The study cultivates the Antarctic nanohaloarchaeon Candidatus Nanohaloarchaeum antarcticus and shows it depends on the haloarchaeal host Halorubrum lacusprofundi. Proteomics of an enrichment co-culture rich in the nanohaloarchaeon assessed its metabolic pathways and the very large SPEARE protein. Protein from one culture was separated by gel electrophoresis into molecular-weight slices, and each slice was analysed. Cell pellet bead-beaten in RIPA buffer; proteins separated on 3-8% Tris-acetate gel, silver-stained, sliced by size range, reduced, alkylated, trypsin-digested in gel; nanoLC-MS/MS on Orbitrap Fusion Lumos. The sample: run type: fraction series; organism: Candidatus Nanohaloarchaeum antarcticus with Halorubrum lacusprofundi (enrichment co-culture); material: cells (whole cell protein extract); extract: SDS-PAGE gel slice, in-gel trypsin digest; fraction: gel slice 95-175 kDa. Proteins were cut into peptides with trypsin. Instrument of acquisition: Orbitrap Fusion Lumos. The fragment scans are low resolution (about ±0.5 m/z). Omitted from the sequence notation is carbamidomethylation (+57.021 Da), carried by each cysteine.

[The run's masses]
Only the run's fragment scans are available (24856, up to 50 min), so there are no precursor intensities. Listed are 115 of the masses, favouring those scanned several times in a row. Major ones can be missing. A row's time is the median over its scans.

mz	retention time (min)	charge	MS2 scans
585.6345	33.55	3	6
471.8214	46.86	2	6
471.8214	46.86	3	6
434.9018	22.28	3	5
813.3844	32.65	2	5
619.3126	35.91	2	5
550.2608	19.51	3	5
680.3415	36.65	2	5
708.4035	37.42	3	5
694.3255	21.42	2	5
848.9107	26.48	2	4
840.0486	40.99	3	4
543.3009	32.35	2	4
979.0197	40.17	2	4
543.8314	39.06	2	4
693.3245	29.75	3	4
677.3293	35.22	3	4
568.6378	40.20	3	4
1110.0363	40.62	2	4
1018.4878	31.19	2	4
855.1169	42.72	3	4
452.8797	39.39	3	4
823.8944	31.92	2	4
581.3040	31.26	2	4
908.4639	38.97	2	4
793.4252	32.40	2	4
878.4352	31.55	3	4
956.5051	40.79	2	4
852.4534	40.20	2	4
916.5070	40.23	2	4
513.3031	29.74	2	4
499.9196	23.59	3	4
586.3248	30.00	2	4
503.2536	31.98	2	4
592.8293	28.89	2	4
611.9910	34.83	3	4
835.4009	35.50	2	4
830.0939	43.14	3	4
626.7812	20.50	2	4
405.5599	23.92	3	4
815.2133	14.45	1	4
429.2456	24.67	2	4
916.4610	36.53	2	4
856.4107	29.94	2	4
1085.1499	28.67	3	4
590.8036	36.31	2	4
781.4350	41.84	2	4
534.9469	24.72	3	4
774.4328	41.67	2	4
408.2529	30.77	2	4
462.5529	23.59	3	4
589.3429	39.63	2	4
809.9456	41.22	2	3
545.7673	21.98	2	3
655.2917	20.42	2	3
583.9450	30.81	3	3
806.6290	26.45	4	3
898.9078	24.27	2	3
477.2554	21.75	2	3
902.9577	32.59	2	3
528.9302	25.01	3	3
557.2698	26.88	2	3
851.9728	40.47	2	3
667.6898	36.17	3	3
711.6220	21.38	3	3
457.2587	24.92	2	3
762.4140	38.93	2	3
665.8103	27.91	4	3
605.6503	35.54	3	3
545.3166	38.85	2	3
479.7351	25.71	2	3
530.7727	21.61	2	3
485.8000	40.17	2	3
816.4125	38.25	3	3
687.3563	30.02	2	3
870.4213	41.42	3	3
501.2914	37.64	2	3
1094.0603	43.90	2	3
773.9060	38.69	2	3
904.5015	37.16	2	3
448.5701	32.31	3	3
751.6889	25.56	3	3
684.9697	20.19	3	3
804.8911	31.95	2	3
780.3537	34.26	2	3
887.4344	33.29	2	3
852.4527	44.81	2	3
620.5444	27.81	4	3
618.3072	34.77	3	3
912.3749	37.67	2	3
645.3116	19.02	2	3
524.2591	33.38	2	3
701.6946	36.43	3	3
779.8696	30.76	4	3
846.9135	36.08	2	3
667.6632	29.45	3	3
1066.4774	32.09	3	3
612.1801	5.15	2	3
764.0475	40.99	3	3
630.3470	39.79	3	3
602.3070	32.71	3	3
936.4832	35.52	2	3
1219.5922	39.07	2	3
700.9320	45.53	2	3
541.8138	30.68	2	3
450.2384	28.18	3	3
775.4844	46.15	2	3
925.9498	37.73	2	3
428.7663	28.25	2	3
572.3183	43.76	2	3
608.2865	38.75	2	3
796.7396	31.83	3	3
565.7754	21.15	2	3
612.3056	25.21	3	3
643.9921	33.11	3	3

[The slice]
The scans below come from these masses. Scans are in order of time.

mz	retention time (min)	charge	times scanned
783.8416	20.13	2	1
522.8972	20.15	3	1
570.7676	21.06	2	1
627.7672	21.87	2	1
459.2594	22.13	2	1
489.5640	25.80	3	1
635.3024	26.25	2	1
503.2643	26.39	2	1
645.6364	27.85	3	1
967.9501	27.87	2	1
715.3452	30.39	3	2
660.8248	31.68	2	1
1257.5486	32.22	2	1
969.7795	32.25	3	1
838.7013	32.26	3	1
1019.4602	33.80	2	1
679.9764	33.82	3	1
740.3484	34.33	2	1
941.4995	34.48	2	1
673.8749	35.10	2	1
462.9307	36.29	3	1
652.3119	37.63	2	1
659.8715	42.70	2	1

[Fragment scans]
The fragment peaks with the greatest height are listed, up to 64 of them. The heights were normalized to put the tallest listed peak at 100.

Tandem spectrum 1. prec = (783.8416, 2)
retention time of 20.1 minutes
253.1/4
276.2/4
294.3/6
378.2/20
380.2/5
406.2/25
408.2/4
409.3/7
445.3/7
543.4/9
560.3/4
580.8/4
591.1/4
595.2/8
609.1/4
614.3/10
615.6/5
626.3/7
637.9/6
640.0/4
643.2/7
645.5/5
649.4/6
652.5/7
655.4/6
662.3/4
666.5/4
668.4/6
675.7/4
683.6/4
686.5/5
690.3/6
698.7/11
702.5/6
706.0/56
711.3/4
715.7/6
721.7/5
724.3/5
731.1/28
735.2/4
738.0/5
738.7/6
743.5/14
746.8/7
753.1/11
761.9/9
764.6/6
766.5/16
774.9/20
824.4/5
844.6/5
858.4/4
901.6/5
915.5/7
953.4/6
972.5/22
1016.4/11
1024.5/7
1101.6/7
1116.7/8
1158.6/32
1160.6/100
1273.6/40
Assigned peaks: y5 at 543.4; y6 +A at 614.3; y7 +E at 743.5; y8 +D at 858.4; y9 +G at 915.5; y10 +G at 972.5; y11 +E at 1101.6; y12 +G at 1158.6; y13 +D at 1273.6; y14^2 +H at 706.0; b3 +GVH at 294.3; b4 +D at 409.3; b6 +GE at 595.2; b9 +GGD at 824.4; b10 +E at 953.4; b11 +A at 1024.5; b3-18 at 276.2; parent-18^2 at 774.9
Rank 1: GVHDGEGGDEAPSPSR (confidence 0.99)

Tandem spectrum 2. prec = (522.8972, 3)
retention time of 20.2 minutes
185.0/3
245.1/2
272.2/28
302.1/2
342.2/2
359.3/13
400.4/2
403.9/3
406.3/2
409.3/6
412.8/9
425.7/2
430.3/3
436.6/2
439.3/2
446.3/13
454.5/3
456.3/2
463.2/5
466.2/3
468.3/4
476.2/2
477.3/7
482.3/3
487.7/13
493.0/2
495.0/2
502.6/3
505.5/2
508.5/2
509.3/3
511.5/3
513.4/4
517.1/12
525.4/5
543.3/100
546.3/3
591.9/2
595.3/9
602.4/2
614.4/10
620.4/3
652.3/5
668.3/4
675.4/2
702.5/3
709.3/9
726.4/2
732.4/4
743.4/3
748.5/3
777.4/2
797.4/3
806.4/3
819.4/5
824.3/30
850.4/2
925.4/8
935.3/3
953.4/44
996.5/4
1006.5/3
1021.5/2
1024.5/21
Same neutral mass as scan 1, in a different charge state and at about the same time. Shared peaks include scan 1's b4, b6, b9, b10, b11, y5, y6 and y7.
Assigned peaks: y3 +PSR at 359.3; y4 +S at 446.3; y5 +P at 543.3; y5^2 at 272.2; y6 +A at 614.4; y7 +E at 743.4; b4 at 409.3; b5 +G at 466.2; b6 +E at 595.3; b7 +G at 652.3; b8 +G at 709.3; b9 +D at 824.3; b9^2 at 412.8; b10 +E at 953.4; b10^2 at 477.3; b11 +A at 1024.5; y5-18 at 525.4; b11-18 at 1006.5; a10 at 925.4; parent-18^3 at 517.1
Rank 1: GVHDGEGGDEAPSPSR (confidence 0.99)

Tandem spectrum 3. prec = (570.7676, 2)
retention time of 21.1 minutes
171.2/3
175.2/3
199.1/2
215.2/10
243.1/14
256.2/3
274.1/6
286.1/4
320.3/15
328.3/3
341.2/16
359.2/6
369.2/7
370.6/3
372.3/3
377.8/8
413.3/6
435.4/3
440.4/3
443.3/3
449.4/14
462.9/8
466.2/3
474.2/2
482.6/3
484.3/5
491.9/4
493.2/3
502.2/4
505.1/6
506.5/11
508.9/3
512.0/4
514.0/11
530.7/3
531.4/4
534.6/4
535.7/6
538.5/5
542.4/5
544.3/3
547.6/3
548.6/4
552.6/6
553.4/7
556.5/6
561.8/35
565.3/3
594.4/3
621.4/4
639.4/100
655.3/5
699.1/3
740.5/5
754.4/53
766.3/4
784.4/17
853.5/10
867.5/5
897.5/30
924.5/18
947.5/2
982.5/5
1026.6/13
Assigned peaks: y1 +R at 175.2; y3 +TH at 413.3; y4 +E at 542.4; y5 +P at 639.4; y5^2 at 320.3; y6 +D at 754.4; y6^2 at 377.8; y7 +I at 867.5; y8 +G at 924.5; y9^2 +S at 506.5; b3 +ESG at 274.1; b5 +ID at 502.2; y5-18 at 621.4; b2-18 at 199.1; b3-18 at 256.2; b4-18 at 369.2; a4 at 359.2; parent-18^2 at 561.8
Rank 1: ESGIDPETHR (confidence 0.99)

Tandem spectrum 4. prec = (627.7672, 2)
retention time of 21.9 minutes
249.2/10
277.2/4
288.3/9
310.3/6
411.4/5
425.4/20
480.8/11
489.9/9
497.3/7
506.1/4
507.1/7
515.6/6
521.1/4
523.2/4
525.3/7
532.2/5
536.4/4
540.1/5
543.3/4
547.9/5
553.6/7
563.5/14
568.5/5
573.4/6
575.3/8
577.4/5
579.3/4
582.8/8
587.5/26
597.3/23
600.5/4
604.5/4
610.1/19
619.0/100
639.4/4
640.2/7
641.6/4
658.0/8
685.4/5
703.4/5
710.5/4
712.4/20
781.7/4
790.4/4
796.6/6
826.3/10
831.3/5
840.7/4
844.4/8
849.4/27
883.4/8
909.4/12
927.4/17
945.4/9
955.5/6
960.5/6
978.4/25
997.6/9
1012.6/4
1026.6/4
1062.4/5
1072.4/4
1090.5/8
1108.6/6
Assigned peaks: y2 +YK at 310.3; y3 +T at 411.4; y5 +GE at 597.3; y6 +D at 712.4; y7 +H at 849.4; y7^2 at 425.4; y8 +E at 978.4; y8^2 at 489.9; y9^2 +F at 563.5; b2 +EF at 277.2; b4 +EH at 543.3; b7 +DGE at 844.4; b8 +T at 945.4; y4-17 at 523.2; y5-18 at 579.3; y7-18 at 831.3; y8-18 at 960.5; y8-18^2 at 480.8; b4-18 at 525.3; b5-18 at 640.2; b7-18 at 826.3; b8-18 at 927.4; b9-18 at 1090.5; a2 at 249.2; parent-18^2 at 619.0
Rank 1: EFEHDGETYK (confidence 0.99)

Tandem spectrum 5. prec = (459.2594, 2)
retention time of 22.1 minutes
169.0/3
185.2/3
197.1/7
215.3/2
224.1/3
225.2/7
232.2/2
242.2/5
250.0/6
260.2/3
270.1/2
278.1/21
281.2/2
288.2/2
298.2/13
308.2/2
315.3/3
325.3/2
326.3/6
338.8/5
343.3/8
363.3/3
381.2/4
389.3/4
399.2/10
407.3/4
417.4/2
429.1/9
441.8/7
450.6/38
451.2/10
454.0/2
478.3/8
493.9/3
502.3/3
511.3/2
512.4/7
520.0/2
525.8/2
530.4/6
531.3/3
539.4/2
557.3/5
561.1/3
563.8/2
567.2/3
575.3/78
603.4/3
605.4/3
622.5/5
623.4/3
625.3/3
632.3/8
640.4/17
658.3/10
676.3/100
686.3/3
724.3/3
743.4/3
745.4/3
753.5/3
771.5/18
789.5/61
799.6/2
Assigned peaks: y2 +MK at 278.1; y3 +E at 407.3; y4 +A at 478.3; y5 +P at 575.3; y6 +T at 676.3; y7 +L at 789.5; b2 +KL at 242.2; b3 +T at 343.3; b5 +PA at 511.3; b6 +E at 640.4; b7 +M at 771.5; y2-18 at 260.2; y3-18 at 389.3; y5-18 at 557.3; y6-18 at 658.3; b2-18 at 224.1; b2-17 at 225.2; b3-18 at 325.3; b3-17 at 326.3; b6-18 at 622.5; b7-18 at 753.5; a3 at 315.3; a7 at 743.4; parent-18^2 at 450.6; parent-17^2 at 451.2
Rank 1: KLTPAEMK (confidence 0.99)

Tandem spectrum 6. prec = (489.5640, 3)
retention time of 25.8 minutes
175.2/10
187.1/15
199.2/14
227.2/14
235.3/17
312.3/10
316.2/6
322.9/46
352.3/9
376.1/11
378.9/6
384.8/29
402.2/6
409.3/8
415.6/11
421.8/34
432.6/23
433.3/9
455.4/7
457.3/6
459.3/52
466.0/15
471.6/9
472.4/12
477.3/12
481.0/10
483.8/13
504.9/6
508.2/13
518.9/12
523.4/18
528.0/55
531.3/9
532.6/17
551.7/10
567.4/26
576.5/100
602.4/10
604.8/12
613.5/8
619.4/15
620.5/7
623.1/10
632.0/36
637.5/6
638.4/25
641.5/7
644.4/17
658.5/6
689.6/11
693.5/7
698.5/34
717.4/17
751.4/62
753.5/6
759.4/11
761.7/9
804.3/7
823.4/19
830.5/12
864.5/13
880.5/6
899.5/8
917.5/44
Assigned peaks: y1 +R at 175.2; y2 +H at 312.3; y5 +GKF at 644.4; y5^2 at 322.9; y6 +D at 759.4; y7 +A at 830.5; y7^2 at 415.6; y8 +S at 917.5; y9^2 +H at 528.0; y10^2 +P at 576.5; y12^2 +DE at 698.5; b2 +AD at 187.1; b3 +E at 316.2; b8 at 823.4; b9 +G at 880.5; b10^2 +K at 504.9; y8-18 at 899.5; y11-18^2 at 632.0; y3 or y8^2 at 459.3; parent-18^3 at 483.8
Rank 1: ADEPHSADGKFHR (confidence 0.99)

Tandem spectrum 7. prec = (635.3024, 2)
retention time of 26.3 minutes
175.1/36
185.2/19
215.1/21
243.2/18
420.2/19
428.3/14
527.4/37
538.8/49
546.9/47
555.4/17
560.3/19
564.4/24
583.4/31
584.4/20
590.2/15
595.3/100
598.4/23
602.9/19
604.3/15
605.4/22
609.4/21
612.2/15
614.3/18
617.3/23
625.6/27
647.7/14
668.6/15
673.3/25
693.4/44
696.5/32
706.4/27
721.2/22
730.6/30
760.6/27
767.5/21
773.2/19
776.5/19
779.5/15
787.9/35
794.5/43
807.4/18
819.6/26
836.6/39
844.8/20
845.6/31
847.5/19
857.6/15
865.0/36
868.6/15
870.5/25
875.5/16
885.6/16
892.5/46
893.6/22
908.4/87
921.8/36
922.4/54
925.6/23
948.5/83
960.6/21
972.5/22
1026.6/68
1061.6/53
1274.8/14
Assigned peaks: no assignments
Rank 1: no peptide assigned

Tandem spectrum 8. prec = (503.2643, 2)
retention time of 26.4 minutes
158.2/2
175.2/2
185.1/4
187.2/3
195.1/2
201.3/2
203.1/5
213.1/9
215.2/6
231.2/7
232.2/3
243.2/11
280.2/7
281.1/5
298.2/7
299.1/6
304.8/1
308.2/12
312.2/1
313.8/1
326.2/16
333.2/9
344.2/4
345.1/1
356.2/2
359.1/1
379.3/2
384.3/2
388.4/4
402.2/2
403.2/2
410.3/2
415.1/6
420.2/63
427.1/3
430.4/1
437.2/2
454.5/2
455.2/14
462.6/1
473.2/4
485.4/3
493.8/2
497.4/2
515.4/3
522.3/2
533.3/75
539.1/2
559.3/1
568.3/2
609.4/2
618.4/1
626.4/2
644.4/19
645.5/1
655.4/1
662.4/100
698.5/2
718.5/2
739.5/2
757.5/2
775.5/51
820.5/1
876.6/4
Assigned peaks: y2 +GR at 232.2; y3 +T at 333.2; y4 +S at 420.2; y5 +L at 533.3; y6 +E at 662.4; y7 +I at 775.5; y7^2 at 388.4; y8 +T at 876.6; b2 +ET at 231.2; b3 +I at 344.2; b4 +E at 473.2; y2-17 at 215.2; y4-18 at 402.2; y5-18 at 515.4; y6-18 at 644.4; b2-18 at 213.1; b3-18 at 326.2; b4-18 at 455.2; a2 at 203.1; y6-18 13C at 645.5
Rank 1: ETIELSTGR (confidence 0.99)

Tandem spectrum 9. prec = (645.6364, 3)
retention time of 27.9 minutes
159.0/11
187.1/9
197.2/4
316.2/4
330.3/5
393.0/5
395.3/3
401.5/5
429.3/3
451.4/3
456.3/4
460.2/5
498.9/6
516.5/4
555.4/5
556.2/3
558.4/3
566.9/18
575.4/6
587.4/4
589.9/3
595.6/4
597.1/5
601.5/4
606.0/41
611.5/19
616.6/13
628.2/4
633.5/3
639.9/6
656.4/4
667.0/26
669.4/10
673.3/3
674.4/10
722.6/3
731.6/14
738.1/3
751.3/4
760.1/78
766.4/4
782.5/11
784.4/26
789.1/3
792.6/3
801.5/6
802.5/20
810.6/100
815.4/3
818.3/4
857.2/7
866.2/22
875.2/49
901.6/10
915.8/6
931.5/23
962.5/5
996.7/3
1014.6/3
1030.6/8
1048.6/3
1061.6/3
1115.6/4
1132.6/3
Assigned peaks: y3 +ERR at 460.2; y4 +D at 575.4; y8^2 at 516.5; y9 +T at 1132.6; y9^2 at 566.9; y10^2 +V at 616.6; y11^2 +T at 667.0; y12^2 +E at 731.6; y13^2 +G at 760.1; y14^2 +T at 810.6; y15^2 +E at 875.2; b2 +DA at 187.1; b3 +E at 316.2; y5-17 at 673.3; y15-18^2 at 866.2; a2 at 159.0; y16-18^2 or y7-17 at 901.6
Rank 1: DAETGETVTLEVDDERR (confidence 0.99)

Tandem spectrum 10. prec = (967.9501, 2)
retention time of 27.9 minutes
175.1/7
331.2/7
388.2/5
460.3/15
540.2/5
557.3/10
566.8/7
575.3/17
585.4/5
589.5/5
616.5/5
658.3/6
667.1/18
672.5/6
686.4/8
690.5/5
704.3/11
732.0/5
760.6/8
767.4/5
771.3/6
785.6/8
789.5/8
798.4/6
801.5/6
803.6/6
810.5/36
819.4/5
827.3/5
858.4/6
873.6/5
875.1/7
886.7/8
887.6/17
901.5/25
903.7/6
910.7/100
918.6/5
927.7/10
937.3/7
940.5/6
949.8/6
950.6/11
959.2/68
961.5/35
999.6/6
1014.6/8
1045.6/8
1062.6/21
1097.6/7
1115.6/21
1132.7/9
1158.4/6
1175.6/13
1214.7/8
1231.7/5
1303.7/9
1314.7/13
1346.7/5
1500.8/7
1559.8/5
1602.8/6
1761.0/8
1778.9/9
The same neutral mass as scan 9, in a different charge state and at about the same time. Shared peaks include scan 9's y3, y4, y9, y9^2, y10^2, y11^2, y14^2 and y15^2.
Assigned peaks: y1 +R at 175.1; y2 +R at 331.2; y3 +E at 460.3; y4 +D at 575.3; y5 +D at 690.5; y6 +V at 789.5; y7 +E at 918.6; y9 +TL at 1132.7; y9^2 at 566.8; y10 +V at 1231.7; y10^2 at 616.5; y11^2 +T at 667.1; y14^2 +TGE at 810.5; y15^2 +E at 875.1; y16^2 +A at 910.7; b7 at 704.3; b8 +V at 803.6; b16 at 1761.0; y4-18 at 557.3; y5-18 at 672.5; y6-18 at 771.3; y8-17 at 1014.6; y9-17 at 1115.6; y10-17 at 1214.7; y11-18 at 1314.7; y13-18 at 1500.8; y14-17 at 1602.8; y14-18^2 at 801.5; b6-18 at 585.4; b7-18 at 686.4; b10-18 at 999.6; y7-17 or y16-18^2 at 901.5; parent-18^2 at 959.2
Rank 1: DAETGETVTLEVDDERR (confidence 0.99)

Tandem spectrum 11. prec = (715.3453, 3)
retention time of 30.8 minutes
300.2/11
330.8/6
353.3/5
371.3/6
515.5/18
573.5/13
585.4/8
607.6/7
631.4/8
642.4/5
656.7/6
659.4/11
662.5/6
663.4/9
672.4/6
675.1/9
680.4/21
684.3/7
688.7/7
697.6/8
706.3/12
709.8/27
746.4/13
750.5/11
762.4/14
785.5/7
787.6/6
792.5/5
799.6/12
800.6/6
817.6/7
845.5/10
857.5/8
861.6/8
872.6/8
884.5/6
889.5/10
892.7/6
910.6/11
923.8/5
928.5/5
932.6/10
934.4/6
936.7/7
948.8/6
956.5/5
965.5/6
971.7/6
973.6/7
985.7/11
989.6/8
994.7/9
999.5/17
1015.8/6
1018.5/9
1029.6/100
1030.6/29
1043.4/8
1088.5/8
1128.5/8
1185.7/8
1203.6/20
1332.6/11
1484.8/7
Assigned peaks: y5^2 at 330.8; y10^2 at 573.5; y12^2 +VD at 680.4; y16^2 at 872.6; y18^2 +DE at 994.7; y18^3 at 663.4; b5 at 585.4; b7 +EA at 785.5; b8 +V at 884.5; b9 +D at 999.5; b10 +E at 1128.5; b14 at 1484.8; y5-18 at 642.4; b18^2 or y18-18^2 at 985.7
Rank 1: RDELAEAVDEAAVDEARER (confidence 0.99)

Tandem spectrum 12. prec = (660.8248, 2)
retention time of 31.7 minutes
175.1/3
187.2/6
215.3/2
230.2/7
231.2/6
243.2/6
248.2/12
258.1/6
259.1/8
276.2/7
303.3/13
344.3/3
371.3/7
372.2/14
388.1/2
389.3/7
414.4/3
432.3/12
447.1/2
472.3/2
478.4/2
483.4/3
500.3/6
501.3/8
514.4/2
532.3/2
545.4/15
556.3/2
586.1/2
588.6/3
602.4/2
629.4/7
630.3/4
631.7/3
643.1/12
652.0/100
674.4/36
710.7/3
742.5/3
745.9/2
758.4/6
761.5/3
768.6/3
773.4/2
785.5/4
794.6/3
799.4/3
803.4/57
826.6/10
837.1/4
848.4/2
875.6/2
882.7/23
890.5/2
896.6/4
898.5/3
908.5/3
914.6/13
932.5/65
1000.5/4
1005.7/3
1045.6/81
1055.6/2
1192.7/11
Assigned peaks: y1 +R at 175.1; y3 +GA at 303.3; y4 +E at 432.3; y5 +I at 545.4; y6 +E at 674.4; y7 +E at 803.4; y8 +E at 932.5; y9 +L at 1045.6; y10 +F at 1192.7; b2 +QF at 276.2; b3 +L at 389.3; y7-18 at 785.5; y8-18 at 914.6; b2-18 at 258.1; b2-17 at 259.1; b3-18 at 371.3; b3-17 at 372.2; b4-18 at 500.3; b4-17 at 501.3; b5-18 at 629.4; b6-18 at 758.4; b8-18 at 1000.5; a2 at 248.2; parent-18^2 at 652.0
Rank 1: QFLEEEIEGAR (confidence 0.99)

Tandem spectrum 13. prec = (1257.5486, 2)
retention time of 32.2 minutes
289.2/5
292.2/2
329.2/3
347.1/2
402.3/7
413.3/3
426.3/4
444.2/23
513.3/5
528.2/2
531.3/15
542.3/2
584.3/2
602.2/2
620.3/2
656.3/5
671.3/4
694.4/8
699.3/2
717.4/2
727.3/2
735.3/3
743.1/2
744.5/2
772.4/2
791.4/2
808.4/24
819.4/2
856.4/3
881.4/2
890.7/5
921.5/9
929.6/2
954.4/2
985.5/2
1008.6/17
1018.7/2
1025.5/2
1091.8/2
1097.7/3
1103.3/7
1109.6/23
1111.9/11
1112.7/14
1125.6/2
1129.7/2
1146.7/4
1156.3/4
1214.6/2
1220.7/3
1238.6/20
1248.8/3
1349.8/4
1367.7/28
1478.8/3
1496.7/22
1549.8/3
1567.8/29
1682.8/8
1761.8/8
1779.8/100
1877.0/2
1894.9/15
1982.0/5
Assigned peaks: no assignments
Rank 1: no confident match

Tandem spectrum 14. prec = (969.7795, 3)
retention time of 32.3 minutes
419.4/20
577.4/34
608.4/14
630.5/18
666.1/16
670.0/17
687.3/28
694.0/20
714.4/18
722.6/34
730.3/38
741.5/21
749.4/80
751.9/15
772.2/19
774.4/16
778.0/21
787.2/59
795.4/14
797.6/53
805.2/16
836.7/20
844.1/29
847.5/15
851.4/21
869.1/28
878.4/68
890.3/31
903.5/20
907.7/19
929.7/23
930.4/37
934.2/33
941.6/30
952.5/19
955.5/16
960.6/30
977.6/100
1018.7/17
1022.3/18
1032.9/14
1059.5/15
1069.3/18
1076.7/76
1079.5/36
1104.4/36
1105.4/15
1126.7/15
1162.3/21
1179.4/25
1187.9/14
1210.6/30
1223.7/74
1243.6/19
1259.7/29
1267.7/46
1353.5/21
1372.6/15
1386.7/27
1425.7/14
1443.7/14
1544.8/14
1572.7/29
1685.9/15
Assigned peaks: no assignments
Rank 1: not identified

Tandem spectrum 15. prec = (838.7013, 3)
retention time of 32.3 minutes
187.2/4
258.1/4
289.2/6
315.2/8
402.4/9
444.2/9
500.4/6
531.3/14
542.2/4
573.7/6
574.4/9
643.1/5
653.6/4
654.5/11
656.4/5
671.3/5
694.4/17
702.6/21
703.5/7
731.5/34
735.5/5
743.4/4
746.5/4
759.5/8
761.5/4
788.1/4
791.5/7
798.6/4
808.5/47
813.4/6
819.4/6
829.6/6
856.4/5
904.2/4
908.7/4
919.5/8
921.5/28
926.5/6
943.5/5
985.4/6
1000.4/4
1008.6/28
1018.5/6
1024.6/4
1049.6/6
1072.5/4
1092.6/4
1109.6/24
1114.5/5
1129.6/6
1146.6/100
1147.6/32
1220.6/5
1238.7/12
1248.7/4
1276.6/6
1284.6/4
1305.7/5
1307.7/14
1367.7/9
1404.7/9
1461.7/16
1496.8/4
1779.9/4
Assigned peaks: no assignments
Rank 1: none found

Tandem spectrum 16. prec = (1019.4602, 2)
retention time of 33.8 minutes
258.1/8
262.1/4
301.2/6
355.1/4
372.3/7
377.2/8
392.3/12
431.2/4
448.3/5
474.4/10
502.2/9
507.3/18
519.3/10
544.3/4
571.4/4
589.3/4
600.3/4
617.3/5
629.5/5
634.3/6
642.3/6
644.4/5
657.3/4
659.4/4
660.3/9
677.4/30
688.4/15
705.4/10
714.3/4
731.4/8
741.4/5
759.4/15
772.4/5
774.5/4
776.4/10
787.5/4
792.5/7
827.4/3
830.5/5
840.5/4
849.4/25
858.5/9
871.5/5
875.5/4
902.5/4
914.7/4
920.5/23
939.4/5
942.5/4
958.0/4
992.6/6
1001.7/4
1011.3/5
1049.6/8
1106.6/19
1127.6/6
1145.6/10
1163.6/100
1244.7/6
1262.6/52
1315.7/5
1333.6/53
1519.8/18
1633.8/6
Assigned peaks: y4 at 392.3; y5 +D at 507.3; y7 +GI at 677.4; y8 +D at 792.5; y9 +G at 849.4; y10 +A at 920.5; y11 +E at 1049.6; y12 +G at 1106.6; y13 +G at 1163.6; y14 +V at 1262.6; y15 +A at 1333.6; y16 +W at 1519.8; y17 +N at 1633.8; b3 +AAD at 258.1; b5 +FN at 519.3; b6 +W at 705.4; b7 +A at 776.4; b8 +V at 875.5; y7-18 at 659.4; y7-17 at 660.3; y8-18 at 774.5; y10-18 at 902.5; y13-18 at 1145.6; y14-18 at 1244.7; y15-18 at 1315.7; b5-17 at 502.2; b6-17 at 688.4; b7-17 at 759.4; b8-17 at 858.5; a4 at 377.2
Rank 1: AADFNWAVGGEAGDGIDSTGK (confidence 0.99)

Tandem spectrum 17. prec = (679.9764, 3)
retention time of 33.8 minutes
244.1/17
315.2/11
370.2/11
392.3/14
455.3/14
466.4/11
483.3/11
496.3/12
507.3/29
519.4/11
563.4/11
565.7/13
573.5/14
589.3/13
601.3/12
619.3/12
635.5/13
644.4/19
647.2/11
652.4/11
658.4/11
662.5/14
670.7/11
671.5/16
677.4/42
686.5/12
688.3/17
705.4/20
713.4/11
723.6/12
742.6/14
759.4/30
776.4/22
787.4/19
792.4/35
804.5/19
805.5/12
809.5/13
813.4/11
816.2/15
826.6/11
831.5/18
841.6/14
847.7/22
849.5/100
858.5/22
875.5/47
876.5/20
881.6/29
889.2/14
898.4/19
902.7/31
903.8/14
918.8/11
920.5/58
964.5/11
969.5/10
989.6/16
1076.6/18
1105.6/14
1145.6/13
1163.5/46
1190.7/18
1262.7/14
The same neutral mass as scan 16, at another charge and at about the same time. Shared peaks include that scan's y4, y5, y7, y8, y9, y10, y13 and y14.
Assigned peaks: y4 at 392.3; y5 +D at 507.3; y7 +GI at 677.4; y8 +D at 792.4; y9 +G at 849.5; y10 +A at 920.5; y13 +GGE at 1163.5; y14 +V at 1262.7; b5 at 519.4; b6 +W at 705.4; b7 +A at 776.4; b8 +V at 875.5; b10 +GG at 989.6; b7-17 at 759.4; b8 13C at 876.5
Rank 1: AADFNWAVGGEAGDGIDSTGK (confidence 0.99)

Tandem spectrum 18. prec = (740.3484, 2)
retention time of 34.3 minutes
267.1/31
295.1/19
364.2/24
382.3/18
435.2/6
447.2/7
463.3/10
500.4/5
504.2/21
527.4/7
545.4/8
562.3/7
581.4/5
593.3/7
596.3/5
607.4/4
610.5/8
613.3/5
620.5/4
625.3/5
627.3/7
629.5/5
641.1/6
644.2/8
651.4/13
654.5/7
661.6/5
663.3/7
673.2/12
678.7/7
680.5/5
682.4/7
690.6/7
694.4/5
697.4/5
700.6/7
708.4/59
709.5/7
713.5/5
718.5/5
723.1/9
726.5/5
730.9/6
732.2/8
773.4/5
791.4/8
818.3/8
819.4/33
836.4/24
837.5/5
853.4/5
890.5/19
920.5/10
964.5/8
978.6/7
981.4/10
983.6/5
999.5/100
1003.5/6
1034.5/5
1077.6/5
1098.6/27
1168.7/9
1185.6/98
Assigned peaks: y4 at 447.2; y5 +G at 504.2; y6 +F at 651.4; y7 +G at 708.4; y8 +Q at 836.4; y9 +Y at 999.5; y9^2 at 500.4; y10 +V at 1098.6; y11 +S at 1185.6; y11^2 at 593.3; b2 +FF at 295.1; b3 +S at 382.3; b5 +VY at 644.2; y8-18 at 818.3; y8-17 at 819.4; y9-18 at 981.4; b3-18 at 364.2; b4-18 at 463.3; a2 at 267.1; y7 13C at 709.5; y8 13C at 837.5
Rank 1: FFSVYQGFGGNEK (confidence 0.99)

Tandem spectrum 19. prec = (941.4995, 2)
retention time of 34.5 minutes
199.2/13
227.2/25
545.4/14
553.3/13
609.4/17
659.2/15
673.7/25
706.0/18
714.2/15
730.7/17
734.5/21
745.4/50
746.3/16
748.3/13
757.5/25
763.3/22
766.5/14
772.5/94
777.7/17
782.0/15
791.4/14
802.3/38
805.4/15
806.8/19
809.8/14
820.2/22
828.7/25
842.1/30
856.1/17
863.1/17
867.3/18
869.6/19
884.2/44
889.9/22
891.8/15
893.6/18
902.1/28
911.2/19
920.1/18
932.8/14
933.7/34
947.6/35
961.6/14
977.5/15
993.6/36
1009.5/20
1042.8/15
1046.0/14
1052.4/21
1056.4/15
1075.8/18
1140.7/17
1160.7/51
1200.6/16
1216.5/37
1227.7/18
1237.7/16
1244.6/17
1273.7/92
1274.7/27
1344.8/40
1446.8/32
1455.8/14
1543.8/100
Assigned peaks: y5 at 545.4; y7 +LS at 745.4; y9 +SD at 947.6; y12 +GPD at 1216.5; y13 +G at 1273.7; y14 +A at 1344.8; y17^2 +LPT at 828.7; b2 +IL at 227.2; b6 at 609.4; a2 at 199.2; parent-18^2 at 932.8; y7 13C at 746.3; y13 13C at 1274.7
Rank 1: ILLPTAGGPDSDLSAEVAR (confidence 0.90)

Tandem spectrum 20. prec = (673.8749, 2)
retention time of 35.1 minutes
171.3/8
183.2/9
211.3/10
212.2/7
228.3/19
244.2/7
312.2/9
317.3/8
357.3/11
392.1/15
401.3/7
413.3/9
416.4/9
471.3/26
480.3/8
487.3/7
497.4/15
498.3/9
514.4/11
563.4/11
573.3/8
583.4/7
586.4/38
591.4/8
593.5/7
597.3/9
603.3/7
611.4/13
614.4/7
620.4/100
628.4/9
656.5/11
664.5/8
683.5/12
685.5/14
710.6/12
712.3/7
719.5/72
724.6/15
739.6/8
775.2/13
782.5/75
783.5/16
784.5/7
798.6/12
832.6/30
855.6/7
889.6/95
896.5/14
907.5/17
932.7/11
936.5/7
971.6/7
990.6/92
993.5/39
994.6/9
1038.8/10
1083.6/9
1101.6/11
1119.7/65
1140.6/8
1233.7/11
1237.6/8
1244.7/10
Assigned peaks: y3 +AAR at 317.3; y4 +V at 416.4; y5 +F at 563.4; y6 +G at 620.4; y7 +V at 719.5; y8 +L at 832.6; y9 +G at 889.6; y10 +T at 990.6; y11 +E at 1119.7; y12 +N at 1233.7; b2 +LN at 228.3; b3 +E at 357.3; b6 +TGL at 628.4; b11 at 1101.6; b2-17 at 211.3; b5-18 at 497.4; b6-17 at 611.4; b11-18 at 1083.6; a5 at 487.3
Rank 1: LNETGLVGFVAAR (confidence 0.99)

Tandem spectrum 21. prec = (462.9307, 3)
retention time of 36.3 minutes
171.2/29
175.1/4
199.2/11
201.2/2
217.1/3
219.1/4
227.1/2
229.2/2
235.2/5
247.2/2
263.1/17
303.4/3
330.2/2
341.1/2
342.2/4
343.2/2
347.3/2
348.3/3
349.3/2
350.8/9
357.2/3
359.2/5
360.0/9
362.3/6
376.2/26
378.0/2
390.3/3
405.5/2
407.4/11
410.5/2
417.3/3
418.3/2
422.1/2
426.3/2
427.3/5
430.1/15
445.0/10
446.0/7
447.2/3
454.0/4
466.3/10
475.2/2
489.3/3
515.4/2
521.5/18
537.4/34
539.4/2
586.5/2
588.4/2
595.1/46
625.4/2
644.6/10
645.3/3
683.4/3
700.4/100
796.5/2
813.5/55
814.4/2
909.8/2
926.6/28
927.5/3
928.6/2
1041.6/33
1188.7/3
Assigned peaks: y1 +R at 175.1; y2 +K at 303.4; y3 +Y at 466.3; y4 +A at 537.4; y5 +Y at 700.4; y5^2 at 350.8; y6 +L at 813.5; y6^2 at 407.4; y7 +L at 926.6; y8 +D at 1041.6; y8^2 at 521.5; y9 +F at 1188.7; y9^2 at 595.1; y10^2 +V at 644.6; y10^3 at 430.1; b2 +VV at 199.2; y5-17 at 683.4; a2 at 171.2; y6 13C at 814.4; y7 13C at 927.5
Rank 1: VVFDLLYAYKR (confidence 0.99)

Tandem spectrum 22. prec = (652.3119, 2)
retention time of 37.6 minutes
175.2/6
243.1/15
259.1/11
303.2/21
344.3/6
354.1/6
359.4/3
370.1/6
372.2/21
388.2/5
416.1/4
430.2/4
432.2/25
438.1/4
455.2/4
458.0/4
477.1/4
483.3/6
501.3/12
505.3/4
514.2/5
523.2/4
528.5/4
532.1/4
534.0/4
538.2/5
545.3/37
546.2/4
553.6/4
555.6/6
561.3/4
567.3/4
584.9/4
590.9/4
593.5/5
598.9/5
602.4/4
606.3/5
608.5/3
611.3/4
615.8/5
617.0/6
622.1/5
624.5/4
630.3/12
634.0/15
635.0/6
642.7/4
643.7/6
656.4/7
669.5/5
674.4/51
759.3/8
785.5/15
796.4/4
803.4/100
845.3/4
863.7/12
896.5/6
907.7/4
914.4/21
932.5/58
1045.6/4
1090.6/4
Compared with scan 12, the neutral mass is about 17.03 Da lighter. The peaks in common include scan 12's y1, y3, y4, y5, y6, y7, y8 and y9. Moved by the same mass: that scan's b2 to 259.1, b3 to 372.2.
Assigned peaks: y1 +R at 175.2; y3 +GA at 303.2; y4 +E at 432.2; y5 +I at 545.3; y6 +E at 674.4; y7 +E at 803.4; y8 +E at 932.5; y9 +L at 1045.6; b2 +[Gln->pyro-Glu]-QF at 259.1; b3 +L at 372.2; b4 +E at 501.3; b5 +E at 630.3; b6 +E at 759.3; y6-18 at 656.4; y7-18 at 785.5; y8-18 at 914.4; b4-18 at 483.3; a3 at 344.3; y5 13C at 546.2
Rank 1: [Gln->pyro-Glu]-QFLEEEIEGAR (confidence 0.99)

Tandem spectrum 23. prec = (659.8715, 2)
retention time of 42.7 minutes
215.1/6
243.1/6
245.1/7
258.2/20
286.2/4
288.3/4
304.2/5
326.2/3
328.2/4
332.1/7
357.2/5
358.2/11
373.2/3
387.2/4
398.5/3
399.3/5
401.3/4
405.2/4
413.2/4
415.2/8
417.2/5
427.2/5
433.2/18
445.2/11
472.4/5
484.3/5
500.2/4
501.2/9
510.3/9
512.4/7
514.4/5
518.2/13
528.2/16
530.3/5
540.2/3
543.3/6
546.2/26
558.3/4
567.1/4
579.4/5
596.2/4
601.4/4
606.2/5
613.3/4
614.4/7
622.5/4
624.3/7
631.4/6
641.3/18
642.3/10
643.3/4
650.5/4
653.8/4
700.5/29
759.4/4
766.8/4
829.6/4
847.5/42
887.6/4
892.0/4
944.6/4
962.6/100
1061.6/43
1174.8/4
Assigned peaks: y2 +LR at 288.3; y3 +L at 401.3; y4 +L at 514.4; y6 +GE at 700.5; y7 +F at 847.5; y8 +D at 962.6; y9 +V at 1061.6; y10 +L at 1174.8; b3 +SGL at 258.2; b4 +V at 357.2; b5 +D at 472.4; y7-18^2 at 415.2; y8-18 at 944.6; b6-18 at 601.4
Rank 1: SGLVDFGELLLR (confidence 0.99)

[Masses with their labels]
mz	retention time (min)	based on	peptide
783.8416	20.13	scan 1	GVHDGEGGDEAPSPSR
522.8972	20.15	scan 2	GVHDGEGGDEAPSPSR
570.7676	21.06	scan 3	ESGIDPETHR
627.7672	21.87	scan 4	EFEHDGETYK
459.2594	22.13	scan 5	KLTPAEMK
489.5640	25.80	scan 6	ADEPHSADGKFHR
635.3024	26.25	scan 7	unlabelled
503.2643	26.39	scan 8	ETIELSTGR
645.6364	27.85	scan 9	DAETGETVTLEVDDERR
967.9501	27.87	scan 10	DAETGETVTLEVDDERR
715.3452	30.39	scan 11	RDELAEAVDEAAVDEARER
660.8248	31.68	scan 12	QFLEEEIEGAR
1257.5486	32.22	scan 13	unlabelled
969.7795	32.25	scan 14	unlabelled
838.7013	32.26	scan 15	unlabelled
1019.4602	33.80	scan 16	AADFNWAVGGEAGDGIDSTGK
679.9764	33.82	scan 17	AADFNWAVGGEAGDGIDSTGK
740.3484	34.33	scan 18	FFSVYQGFGGNEK
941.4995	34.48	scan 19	ILLPTAGGPDSDLSAEVAR
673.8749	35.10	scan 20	LNETGLVGFVAAR
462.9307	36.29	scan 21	VVFDLLYAYKR
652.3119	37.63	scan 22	[Gln->pyro-Glu]-QFLEEEIEGAR
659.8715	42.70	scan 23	SGLVDFGELLLR